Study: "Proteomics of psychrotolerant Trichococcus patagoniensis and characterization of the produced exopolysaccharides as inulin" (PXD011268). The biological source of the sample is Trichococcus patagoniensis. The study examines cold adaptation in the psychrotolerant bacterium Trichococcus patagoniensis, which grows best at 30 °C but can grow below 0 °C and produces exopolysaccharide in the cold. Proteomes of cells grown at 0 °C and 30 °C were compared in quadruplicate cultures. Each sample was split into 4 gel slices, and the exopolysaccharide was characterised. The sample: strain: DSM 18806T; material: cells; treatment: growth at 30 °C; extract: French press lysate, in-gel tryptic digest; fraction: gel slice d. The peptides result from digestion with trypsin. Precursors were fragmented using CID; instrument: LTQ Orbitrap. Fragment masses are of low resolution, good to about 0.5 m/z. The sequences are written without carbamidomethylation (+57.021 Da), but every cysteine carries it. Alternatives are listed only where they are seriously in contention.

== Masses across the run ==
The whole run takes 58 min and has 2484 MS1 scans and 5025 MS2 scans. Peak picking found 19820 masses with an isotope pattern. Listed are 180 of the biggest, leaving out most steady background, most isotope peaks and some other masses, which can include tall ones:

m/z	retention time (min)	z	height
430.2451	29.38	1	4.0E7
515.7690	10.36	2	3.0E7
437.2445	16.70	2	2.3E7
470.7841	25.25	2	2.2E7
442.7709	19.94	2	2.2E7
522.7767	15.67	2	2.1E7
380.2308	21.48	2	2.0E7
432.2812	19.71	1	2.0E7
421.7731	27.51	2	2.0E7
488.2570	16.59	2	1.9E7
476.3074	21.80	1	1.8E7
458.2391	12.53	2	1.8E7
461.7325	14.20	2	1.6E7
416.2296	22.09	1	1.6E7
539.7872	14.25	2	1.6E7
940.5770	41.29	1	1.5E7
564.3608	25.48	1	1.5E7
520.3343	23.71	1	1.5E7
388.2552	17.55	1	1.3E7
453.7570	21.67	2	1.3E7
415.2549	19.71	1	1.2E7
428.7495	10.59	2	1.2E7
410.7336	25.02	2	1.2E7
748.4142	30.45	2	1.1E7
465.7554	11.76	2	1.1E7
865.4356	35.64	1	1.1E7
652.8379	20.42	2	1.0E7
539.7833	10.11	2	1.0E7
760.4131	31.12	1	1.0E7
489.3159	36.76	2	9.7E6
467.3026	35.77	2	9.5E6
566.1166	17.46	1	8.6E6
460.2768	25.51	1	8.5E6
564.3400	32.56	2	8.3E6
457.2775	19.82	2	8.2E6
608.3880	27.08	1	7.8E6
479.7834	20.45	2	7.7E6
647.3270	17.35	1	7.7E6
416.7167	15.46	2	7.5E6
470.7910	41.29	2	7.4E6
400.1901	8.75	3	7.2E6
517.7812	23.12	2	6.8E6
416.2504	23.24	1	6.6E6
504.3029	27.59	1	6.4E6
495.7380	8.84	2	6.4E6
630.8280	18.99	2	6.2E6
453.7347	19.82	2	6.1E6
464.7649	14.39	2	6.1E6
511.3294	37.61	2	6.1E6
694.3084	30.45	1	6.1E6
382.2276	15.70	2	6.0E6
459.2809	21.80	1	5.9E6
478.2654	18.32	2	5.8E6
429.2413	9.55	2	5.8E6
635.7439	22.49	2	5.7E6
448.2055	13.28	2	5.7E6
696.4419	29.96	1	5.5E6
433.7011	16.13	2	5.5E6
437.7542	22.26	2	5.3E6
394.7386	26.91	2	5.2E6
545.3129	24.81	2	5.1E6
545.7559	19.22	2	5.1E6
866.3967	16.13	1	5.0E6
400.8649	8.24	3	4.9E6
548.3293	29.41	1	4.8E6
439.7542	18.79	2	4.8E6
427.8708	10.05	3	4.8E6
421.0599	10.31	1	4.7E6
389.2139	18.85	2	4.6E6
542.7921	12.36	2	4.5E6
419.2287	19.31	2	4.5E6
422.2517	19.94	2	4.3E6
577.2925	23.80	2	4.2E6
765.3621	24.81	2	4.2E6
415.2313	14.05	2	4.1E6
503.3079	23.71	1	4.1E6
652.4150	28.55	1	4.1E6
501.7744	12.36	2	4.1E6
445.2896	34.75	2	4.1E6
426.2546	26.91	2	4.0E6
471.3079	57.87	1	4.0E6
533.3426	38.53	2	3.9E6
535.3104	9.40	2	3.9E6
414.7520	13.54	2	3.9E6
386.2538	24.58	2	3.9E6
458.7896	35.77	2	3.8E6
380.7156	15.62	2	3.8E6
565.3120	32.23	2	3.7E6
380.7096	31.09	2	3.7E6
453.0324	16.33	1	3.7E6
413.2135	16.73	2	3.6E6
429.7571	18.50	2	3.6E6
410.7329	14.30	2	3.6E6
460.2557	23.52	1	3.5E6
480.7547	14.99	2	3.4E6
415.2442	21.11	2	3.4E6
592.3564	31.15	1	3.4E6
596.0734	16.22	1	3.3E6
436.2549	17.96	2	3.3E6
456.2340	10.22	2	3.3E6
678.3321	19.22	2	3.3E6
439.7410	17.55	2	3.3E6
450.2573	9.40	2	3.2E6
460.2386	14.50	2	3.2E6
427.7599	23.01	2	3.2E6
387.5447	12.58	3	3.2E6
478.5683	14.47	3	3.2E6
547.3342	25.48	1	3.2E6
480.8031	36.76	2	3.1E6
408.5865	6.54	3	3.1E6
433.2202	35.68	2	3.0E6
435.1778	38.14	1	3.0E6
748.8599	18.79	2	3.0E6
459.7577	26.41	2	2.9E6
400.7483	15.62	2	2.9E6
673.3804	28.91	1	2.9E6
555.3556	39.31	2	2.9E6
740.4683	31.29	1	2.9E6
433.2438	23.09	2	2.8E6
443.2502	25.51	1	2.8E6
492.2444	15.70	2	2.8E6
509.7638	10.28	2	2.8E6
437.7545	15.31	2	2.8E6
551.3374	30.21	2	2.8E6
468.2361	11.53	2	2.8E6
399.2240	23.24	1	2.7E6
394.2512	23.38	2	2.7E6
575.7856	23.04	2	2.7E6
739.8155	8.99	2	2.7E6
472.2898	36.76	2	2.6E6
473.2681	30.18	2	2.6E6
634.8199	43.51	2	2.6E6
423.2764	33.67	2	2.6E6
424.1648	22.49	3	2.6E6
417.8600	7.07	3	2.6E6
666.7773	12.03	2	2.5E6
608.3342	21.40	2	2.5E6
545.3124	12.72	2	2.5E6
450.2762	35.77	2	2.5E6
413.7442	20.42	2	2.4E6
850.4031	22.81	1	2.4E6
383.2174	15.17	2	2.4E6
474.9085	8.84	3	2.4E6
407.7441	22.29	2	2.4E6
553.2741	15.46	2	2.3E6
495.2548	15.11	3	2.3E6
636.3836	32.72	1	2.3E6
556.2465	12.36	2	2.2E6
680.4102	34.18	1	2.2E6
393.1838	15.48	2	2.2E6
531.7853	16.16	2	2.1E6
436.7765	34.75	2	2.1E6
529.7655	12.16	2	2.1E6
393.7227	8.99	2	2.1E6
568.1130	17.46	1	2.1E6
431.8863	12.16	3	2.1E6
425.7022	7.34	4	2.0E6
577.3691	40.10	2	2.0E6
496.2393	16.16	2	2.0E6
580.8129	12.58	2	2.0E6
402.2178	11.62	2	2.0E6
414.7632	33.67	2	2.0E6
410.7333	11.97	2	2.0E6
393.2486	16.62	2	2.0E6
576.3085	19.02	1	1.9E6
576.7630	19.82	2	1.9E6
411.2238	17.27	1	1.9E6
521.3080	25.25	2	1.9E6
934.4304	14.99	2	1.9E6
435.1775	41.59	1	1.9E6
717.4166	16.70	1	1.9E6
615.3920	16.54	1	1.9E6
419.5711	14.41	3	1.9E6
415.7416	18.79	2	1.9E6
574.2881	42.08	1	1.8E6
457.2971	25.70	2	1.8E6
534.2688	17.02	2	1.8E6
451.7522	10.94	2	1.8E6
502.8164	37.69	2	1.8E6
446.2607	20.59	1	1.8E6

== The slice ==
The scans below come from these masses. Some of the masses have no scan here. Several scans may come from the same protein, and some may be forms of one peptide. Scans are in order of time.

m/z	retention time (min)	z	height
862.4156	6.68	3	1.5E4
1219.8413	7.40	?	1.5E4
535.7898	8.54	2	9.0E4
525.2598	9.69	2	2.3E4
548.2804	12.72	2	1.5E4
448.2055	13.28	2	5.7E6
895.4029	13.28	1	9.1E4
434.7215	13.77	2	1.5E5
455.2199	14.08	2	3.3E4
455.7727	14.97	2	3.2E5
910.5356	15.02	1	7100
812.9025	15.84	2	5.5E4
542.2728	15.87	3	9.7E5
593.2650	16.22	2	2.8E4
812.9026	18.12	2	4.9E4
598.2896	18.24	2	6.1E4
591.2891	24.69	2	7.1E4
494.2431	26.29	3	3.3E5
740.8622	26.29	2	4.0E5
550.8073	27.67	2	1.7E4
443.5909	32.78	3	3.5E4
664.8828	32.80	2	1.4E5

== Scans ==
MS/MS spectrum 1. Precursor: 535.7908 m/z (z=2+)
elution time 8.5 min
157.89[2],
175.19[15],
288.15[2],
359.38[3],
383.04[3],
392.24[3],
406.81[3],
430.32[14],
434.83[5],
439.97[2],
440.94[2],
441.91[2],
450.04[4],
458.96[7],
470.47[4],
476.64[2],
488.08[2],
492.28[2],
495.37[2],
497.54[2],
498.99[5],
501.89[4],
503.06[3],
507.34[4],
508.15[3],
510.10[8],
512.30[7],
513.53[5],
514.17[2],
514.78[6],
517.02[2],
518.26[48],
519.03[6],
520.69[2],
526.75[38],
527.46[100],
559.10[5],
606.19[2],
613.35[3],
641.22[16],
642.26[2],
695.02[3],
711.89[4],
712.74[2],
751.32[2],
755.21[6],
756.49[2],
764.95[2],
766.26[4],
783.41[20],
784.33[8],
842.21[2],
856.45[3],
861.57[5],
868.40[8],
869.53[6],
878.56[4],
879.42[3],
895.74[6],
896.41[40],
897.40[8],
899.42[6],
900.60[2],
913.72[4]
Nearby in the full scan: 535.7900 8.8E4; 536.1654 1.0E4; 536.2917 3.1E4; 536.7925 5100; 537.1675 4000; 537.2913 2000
Proposed peptide: GPGSGREAAIR (secure, 99%)
Source protein: Small ribosomal subunit protein uS11 (rpsK, A0A2T5IP70)
Explained peaks: 175.19: y1; 288.15: y2; 359.38: y3; 430.32: y4; 507.34: y10++; 512.30: b6; 526.75: precursor-H2O++; 613.35: a7; 641.22: b7; 642.26: b7 isotope; 783.41: b9; 784.33: b9 isotope; 878.56: b10-H2O; 896.41: b10; 897.40: b10 isotope

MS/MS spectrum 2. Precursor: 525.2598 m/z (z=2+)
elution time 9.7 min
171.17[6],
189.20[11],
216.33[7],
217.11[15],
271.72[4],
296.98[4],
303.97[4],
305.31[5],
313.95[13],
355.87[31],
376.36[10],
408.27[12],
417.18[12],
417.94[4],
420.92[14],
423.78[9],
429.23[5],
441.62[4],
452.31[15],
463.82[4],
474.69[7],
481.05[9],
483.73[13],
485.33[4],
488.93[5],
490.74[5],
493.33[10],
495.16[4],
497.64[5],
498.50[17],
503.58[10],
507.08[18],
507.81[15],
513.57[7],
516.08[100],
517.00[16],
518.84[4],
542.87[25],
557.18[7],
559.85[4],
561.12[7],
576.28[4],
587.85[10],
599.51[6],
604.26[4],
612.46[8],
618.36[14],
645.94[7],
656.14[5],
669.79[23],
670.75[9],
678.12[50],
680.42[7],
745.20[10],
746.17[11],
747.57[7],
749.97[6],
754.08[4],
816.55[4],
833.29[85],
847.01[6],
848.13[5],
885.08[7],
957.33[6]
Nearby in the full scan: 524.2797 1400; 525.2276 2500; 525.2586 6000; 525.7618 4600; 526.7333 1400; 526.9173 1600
Proposed peptide: SESQEIASAK (secure, 99%)
Source protein: CCA-adding enzyme (cca, A0A2T5ILP5)
Explained peaks: 189.20: a2; 217.11: b2; 303.97: b3; 305.31: y3; 376.36: y4; 417.18: y8++; 516.08: precursor-H2O++; 561.12: b5; 618.36: y6; 656.14: b6-H2O; 745.20: b7; 746.17: y7; 833.29: y8

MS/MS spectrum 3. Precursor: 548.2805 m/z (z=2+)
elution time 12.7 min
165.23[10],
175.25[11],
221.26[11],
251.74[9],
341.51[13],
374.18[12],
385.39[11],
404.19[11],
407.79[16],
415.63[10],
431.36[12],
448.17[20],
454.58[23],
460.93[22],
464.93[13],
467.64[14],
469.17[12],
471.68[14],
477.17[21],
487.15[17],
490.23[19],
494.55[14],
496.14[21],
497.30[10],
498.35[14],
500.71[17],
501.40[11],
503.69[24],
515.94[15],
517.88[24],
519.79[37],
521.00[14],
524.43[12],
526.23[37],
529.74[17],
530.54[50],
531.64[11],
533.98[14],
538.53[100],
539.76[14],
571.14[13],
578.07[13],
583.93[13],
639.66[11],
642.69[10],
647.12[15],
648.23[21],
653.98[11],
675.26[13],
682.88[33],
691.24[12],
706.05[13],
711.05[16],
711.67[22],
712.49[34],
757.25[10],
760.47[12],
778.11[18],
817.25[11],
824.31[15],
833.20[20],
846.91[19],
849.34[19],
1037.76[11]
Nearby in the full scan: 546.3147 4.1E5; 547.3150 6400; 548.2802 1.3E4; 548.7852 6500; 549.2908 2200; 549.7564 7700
Proposed peptide: no peptide assigned

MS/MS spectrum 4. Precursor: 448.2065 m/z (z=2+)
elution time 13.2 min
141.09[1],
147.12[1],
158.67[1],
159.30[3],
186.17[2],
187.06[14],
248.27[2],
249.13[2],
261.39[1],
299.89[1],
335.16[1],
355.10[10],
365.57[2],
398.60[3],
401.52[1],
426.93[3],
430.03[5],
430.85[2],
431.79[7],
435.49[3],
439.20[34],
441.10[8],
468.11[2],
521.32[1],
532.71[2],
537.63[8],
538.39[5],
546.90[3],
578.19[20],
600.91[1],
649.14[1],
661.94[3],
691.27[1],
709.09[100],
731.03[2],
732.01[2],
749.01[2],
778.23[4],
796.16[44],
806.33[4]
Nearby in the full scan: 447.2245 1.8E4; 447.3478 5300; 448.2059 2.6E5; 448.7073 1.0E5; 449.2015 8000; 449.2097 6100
Proposed peptide: VSMENGMK (secure, 99%)
Source protein: Small ribosomal subunit protein uS11 (rpsK, A0A2T5IP70)
Explained peaks: 187.06: b2; 355.10: y6++; 398.60: y7++; 430.03: b4-NH3; 439.20: precursor-H2O++; 578.19: y5; 709.09: y6; 732.01: b7-NH3; 749.01: b7; 778.23: y7-H2O; 796.16: y7

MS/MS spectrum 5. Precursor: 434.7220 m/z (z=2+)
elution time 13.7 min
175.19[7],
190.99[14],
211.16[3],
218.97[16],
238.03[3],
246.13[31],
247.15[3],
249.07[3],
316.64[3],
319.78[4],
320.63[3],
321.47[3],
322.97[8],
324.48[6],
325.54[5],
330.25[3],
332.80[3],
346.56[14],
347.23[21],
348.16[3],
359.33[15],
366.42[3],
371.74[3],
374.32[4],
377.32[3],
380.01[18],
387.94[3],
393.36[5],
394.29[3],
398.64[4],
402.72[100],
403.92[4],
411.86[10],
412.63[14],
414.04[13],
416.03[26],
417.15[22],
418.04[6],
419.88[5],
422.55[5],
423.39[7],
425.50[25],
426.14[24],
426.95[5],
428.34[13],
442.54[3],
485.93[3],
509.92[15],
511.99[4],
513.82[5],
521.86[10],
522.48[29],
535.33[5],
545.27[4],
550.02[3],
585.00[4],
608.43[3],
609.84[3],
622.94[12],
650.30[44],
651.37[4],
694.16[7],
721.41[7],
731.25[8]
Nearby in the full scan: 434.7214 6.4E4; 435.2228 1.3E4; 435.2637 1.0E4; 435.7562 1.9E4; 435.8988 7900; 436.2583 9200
Proposed peptide: M[+15.9949]AQYLAR (secure, 99%)
Source protein: DNA polymerase III PolC-type (polC, A0A2T5IK89)
Explained peaks: 175.19: y1; 190.99: a2; 218.97: b2; 246.13: y2; 347.23: b3; 359.33: y3; 425.50: precursor-H2O++; 522.48: y4; 650.30: y5; 651.37: y5 isotope; 694.16: b6; 721.41: y6

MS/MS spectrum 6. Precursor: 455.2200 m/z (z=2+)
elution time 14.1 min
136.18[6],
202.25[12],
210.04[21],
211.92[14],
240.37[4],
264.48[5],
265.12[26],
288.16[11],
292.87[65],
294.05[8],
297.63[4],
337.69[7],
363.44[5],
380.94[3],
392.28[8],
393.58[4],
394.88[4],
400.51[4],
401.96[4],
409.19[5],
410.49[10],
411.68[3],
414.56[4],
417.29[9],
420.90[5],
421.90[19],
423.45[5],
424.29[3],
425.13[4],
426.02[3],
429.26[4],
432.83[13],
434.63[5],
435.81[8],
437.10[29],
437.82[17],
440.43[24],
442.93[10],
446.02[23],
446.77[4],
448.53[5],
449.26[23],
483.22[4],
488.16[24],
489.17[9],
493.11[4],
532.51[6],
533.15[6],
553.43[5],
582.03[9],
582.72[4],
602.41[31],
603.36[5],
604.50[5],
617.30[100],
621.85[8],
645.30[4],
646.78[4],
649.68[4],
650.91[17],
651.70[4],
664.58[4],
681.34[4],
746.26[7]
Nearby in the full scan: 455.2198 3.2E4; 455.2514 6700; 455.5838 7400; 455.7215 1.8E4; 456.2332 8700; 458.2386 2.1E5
Proposed peptide: YEEAEIR (probable, 95%)
Source protein: Isoleucine--tRNA ligase (ileS, A0A2T5IR36)
Explained peaks: 265.12: a2; 288.16: y2; 292.87: b2; 417.29: y3; 421.90: b3; 446.02: precursor-H2O++; 488.16: y4; 489.17: y4 isotope; 493.11: b4; 617.30: y5; 746.26: y6

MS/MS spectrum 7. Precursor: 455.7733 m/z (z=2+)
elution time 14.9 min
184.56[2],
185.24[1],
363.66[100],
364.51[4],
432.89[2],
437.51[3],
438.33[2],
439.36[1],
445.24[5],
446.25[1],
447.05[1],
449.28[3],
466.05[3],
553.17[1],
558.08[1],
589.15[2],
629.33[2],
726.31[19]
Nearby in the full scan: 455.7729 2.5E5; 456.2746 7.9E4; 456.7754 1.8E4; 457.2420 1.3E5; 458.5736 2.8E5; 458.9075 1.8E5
Proposed peptide: LAPAISPNK (secure, 99%)
Source protein: Phosphatidate cytidylyltransferase (C8U37_10910, A0A2T5IK93)
Explained peaks: 363.66: y7++; 445.24: y4; 446.25: y4 isotope; 449.28: b5-NH3; 466.05: b5; 726.31: y7

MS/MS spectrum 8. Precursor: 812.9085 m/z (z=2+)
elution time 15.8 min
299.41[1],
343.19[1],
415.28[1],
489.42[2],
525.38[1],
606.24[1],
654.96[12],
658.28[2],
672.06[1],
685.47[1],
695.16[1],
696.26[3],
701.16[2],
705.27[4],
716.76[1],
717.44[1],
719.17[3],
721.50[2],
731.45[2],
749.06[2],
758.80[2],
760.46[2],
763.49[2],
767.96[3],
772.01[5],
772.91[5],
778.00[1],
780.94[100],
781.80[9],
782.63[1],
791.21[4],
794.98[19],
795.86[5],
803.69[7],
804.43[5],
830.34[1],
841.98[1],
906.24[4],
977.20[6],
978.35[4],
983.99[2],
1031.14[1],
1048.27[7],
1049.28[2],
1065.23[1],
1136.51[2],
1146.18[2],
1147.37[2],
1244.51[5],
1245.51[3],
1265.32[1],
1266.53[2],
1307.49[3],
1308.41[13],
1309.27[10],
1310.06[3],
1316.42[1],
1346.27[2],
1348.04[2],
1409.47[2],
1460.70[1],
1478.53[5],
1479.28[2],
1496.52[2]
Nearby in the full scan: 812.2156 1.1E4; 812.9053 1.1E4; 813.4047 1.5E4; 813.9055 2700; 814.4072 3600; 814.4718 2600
Proposed peptide: KSTPYAAQM[+15.9949]AAEAAAK (secure, 99%)
Source protein: Small ribosomal subunit protein uS11 (rpsK, A0A2T5IP70)
Explained peaks: 654.96: y13++; 696.26: y14-H2O++; 705.27: y14++; 719.17: b7; 803.69: precursor-H2O++; 906.24: y9; 1308.41: y13; 1309.27: y13 isotope; 1409.47: y14; 1496.52: y15

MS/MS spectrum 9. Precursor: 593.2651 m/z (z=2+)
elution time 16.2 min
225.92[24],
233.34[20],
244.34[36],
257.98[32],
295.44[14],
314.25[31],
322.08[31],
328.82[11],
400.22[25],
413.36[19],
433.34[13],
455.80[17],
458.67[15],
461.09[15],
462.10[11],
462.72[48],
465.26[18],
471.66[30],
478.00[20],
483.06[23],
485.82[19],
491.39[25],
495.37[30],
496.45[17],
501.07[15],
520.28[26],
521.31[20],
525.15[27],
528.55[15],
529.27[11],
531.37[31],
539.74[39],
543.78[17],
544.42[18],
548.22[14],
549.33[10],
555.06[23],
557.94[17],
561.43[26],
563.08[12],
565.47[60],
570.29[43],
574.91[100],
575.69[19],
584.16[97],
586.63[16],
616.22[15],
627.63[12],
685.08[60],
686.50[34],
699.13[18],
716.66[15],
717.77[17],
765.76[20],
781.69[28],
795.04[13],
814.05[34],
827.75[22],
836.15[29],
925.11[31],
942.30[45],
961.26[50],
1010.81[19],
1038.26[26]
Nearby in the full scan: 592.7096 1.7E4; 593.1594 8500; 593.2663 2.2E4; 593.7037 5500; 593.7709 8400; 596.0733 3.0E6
Proposed peptide: GSVQEDTFM[+15.9949]R (secure, 99%)
Source protein: DNA polymerase III PolC-type (polC, A0A2T5IK89)
Explained peaks: 225.92: b3-H2O; 322.08: y2; 471.66: y7++; 483.06: b5-H2O; 501.07: b5; 570.29: y4; 584.16: precursor-H2O++; 616.22: b6; 685.08: y5; 699.13: b7-H2O; 814.05: y6; 942.30: y7

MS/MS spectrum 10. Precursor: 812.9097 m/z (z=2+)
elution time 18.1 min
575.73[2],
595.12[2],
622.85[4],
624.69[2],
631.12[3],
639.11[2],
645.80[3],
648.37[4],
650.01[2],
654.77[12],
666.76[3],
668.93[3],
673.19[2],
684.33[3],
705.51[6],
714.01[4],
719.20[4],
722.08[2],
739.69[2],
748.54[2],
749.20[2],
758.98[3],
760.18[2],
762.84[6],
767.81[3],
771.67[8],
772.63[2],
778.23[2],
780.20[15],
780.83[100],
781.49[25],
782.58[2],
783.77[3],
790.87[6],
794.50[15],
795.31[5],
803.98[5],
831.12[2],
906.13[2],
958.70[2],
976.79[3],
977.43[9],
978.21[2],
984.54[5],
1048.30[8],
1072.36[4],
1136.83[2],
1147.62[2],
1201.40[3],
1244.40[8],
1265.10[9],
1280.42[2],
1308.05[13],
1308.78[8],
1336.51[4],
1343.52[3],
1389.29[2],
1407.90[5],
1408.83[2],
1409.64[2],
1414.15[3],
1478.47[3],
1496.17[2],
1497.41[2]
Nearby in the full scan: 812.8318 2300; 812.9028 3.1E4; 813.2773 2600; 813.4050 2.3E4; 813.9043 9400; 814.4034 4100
The same precursor as scan 8, but 2 min later. Shared peaks include scan 8's b7, y13 and y13++.
Proposed peptide: KSTPYAAQM[+15.9949]AAEAAAK (secure, 99%)
Source protein: Small ribosomal subunit protein uS11 (rpsK, A0A2T5IP70)
Explained peaks: 648.37: b6; 654.77: y13++; 719.20: b7; 977.43: y10; 1048.30: y11; 1308.78: y13; 1336.51: b13

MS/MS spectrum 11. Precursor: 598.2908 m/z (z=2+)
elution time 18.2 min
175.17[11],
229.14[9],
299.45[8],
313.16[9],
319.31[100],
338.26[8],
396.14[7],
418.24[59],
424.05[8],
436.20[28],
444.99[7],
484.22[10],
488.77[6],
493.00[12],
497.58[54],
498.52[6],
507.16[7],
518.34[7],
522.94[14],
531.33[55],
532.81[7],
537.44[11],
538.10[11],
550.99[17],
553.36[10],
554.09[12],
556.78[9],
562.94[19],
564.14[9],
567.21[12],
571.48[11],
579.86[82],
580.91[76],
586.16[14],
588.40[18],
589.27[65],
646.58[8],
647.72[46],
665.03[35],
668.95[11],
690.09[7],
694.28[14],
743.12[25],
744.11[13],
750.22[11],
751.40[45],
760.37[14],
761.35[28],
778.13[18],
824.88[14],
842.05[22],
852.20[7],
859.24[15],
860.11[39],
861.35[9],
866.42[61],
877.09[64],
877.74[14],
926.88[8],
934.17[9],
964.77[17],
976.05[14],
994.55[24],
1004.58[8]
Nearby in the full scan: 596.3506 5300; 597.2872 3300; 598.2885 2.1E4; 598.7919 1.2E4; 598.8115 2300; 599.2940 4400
Proposed peptide: SNQDGYLVGSR (secure, 99%)
Source protein: DNA polymerase III PolC-type (polC, A0A2T5IK89)
Explained peaks: 175.17: y1; 313.16: b3-NH3; 319.31: y3; 418.24: y4; 444.99: b4; 484.22: b5-H2O; 488.77: y9-H2O++; 497.58: y9++; 531.33: y5; 589.27: precursor-H2O++; 665.03: b6; 694.28: y6; 751.40: y7; 760.37: b7-H2O; 761.35: b7-NH3; 778.13: b7; 859.24: b8-H2O; 866.42: y8; 994.55: y9

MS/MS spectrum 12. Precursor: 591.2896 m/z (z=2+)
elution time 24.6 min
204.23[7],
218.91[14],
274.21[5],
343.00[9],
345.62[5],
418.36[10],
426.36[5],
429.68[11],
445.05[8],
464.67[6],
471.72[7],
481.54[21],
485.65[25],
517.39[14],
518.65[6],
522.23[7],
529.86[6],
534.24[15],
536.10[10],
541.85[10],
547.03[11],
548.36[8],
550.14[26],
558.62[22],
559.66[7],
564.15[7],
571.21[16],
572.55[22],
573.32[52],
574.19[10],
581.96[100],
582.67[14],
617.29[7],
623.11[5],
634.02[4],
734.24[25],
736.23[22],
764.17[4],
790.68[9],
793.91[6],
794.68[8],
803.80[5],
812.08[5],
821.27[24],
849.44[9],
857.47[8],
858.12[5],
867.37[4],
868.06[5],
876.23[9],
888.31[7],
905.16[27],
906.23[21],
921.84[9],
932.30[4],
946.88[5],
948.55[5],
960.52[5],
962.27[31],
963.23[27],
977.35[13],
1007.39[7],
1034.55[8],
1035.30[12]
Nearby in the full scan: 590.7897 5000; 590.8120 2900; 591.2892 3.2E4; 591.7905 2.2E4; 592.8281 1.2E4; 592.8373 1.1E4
Proposed peptide: M[+15.9949]AGPNFELTGK at M+1 (secure, 99%)
Source protein: 1-(5-phosphoribosyl)-5-[(5-phosphoribosylamino)methylideneamino] imidazole-4-carboxamide isomerase (hisA, A0A2T5IDA0)
Explained peaks: 218.91: b2; 274.21: y5++; 481.54: y9++; 517.39: y10++; 547.03: y5; 581.96: precursor-H2O++; 634.02: b6; 858.12: b8-H2O; 876.23: b8; 888.31: y8-NH3; 905.16: y8; 962.27: y9; 977.35: b9

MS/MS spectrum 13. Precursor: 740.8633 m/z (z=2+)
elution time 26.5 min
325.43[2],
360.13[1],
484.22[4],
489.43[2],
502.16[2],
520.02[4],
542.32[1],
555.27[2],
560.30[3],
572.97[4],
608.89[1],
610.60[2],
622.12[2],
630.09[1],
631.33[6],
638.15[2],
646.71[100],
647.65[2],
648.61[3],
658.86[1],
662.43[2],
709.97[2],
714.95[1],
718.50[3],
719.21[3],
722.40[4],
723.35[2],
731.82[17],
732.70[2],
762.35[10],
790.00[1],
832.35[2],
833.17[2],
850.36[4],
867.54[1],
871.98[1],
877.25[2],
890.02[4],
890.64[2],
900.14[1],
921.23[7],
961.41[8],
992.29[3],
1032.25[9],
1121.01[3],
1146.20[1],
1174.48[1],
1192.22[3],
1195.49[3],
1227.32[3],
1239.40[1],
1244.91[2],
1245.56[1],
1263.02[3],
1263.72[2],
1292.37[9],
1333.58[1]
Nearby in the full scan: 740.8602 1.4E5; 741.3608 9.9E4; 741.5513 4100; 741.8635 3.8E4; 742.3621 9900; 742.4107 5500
Proposed peptide: STPYAAQMAAEAAAK (secure, 99%)
Source protein: Small ribosomal subunit protein uS11 (rpsK, A0A2T5IP70)
Explained peaks: 520.02: b5; 560.30: y6; 572.97: b6-H2O; 631.33: y7; 646.71: y13++; 719.21: b7; 731.82: precursor-H2O++; 762.35: y8; 832.35: b8-H2O; 833.17: b8-NH3; 850.36: b8; 921.23: b9; 961.41: y10; 992.29: b10; 1032.25: y11; 1192.22: b12; 1195.49: y12; 1292.37: y13

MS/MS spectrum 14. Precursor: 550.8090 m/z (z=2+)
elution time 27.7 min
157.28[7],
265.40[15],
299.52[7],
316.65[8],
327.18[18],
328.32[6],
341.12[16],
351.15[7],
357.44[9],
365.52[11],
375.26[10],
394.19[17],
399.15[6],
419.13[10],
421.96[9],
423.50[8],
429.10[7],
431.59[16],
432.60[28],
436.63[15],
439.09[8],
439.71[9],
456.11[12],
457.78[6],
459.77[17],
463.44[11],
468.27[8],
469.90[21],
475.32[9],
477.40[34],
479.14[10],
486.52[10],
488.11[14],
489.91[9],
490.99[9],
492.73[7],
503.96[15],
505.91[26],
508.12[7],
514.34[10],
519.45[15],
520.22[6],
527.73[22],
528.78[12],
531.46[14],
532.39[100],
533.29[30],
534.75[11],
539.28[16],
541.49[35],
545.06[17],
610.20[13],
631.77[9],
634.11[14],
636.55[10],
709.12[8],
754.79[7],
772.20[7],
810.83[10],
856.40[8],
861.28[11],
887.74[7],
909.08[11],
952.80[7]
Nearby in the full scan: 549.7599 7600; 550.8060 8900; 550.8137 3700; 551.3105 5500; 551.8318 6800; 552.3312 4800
Proposed peptide: unknown

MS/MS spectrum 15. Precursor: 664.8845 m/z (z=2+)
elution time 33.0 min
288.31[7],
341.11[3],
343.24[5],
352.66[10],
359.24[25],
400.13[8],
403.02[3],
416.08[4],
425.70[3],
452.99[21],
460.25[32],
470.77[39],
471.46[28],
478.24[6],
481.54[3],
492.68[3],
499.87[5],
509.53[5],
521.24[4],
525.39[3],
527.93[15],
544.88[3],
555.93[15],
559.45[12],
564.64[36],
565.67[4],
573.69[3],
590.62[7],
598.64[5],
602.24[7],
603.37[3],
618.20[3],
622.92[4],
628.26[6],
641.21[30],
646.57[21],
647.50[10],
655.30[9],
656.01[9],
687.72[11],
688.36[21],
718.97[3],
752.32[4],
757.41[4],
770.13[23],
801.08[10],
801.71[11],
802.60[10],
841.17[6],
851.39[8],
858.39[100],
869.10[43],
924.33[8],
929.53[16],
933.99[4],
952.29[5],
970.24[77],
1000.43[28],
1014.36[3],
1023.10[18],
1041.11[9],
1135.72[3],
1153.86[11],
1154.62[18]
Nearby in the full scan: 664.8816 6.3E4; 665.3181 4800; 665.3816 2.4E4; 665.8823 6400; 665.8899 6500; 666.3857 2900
Proposed peptide: SLQAAGLEVTAIR (secure, 99%)
Source protein: Small ribosomal subunit protein uS11 (rpsK, A0A2T5IP70)
Explained peaks: 341.11: y3-H2O; 359.24: y3; 400.13: b4; 452.99: b5-H2O; 460.25: y4; 527.93: b6; 555.93: y11-H2O++; 559.45: y5; 564.64: y11++; 641.21: b7; 656.01: precursor-H2O++; 688.36: y6; 752.32: b8-H2O; 770.13: b8; 851.39: b9-H2O; 858.39: y8; 869.10: b9; 929.53: y9; 952.29: b10-H2O; 970.24: b10; 1000.43: y10; 1154.62: b12

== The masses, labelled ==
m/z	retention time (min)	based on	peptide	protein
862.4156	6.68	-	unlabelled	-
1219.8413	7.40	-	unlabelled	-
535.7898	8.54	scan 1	GPGSGREAAIR	rpsK
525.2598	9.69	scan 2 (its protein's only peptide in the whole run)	SESQEIASAK	cca (rests on one peptide)
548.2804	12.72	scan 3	unlabelled	-
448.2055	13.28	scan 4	VSMENGMK	rpsK
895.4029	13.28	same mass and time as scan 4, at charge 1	VSMENGMK	rpsK
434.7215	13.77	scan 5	M[+15.9949]AQYLAR	polC
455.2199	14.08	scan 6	YEEAEIR	ileS
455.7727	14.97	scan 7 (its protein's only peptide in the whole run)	LAPAISPNK	Phosphatidate cytidylyltransferase (A0A2T5IK93) (rests on one peptide)
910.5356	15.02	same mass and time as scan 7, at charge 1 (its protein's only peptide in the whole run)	LAPAISPNK	Phosphatidate cytidylyltransferase (A0A2T5IK93) (rests on one peptide)
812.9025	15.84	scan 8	KSTPYAAQM[+15.9949]AAEAAAK	rpsK
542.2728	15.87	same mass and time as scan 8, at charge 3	KSTPYAAQM[+15.9949]AAEAAAK	rpsK
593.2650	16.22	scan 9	GSVQEDTFM[+15.9949]R	polC
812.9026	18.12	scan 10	KSTPYAAQM[+15.9949]AAEAAAK	rpsK
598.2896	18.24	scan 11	SNQDGYLVGSR	polC
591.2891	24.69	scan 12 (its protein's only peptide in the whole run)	M[+15.9949]AGPNFELTGK at M+1	hisA (rests on one peptide)
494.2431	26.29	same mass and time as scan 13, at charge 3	STPYAAQMAAEAAAK	rpsK
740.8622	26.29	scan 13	STPYAAQMAAEAAAK	rpsK
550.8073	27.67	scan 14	unlabelled	-
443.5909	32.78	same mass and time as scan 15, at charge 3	SLQAAGLEVTAIR	rpsK
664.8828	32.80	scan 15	SLQAAGLEVTAIR	rpsK

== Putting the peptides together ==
- Scans 1, 4, 8, 10, 13 and 15: 5 peptides of Small ribosomal subunit protein uS11 (rpsK, A0A2T5IP70). These scans cover residues 56-79 and 87-110 of its 128 residues.
- Scans 5, 9 and 11: 3 peptides of DNA polymerase III PolC-type (polC, A0A2T5IK89). These scans cover residues 175-181, 305-314 and 882-892 of its 1445 residues.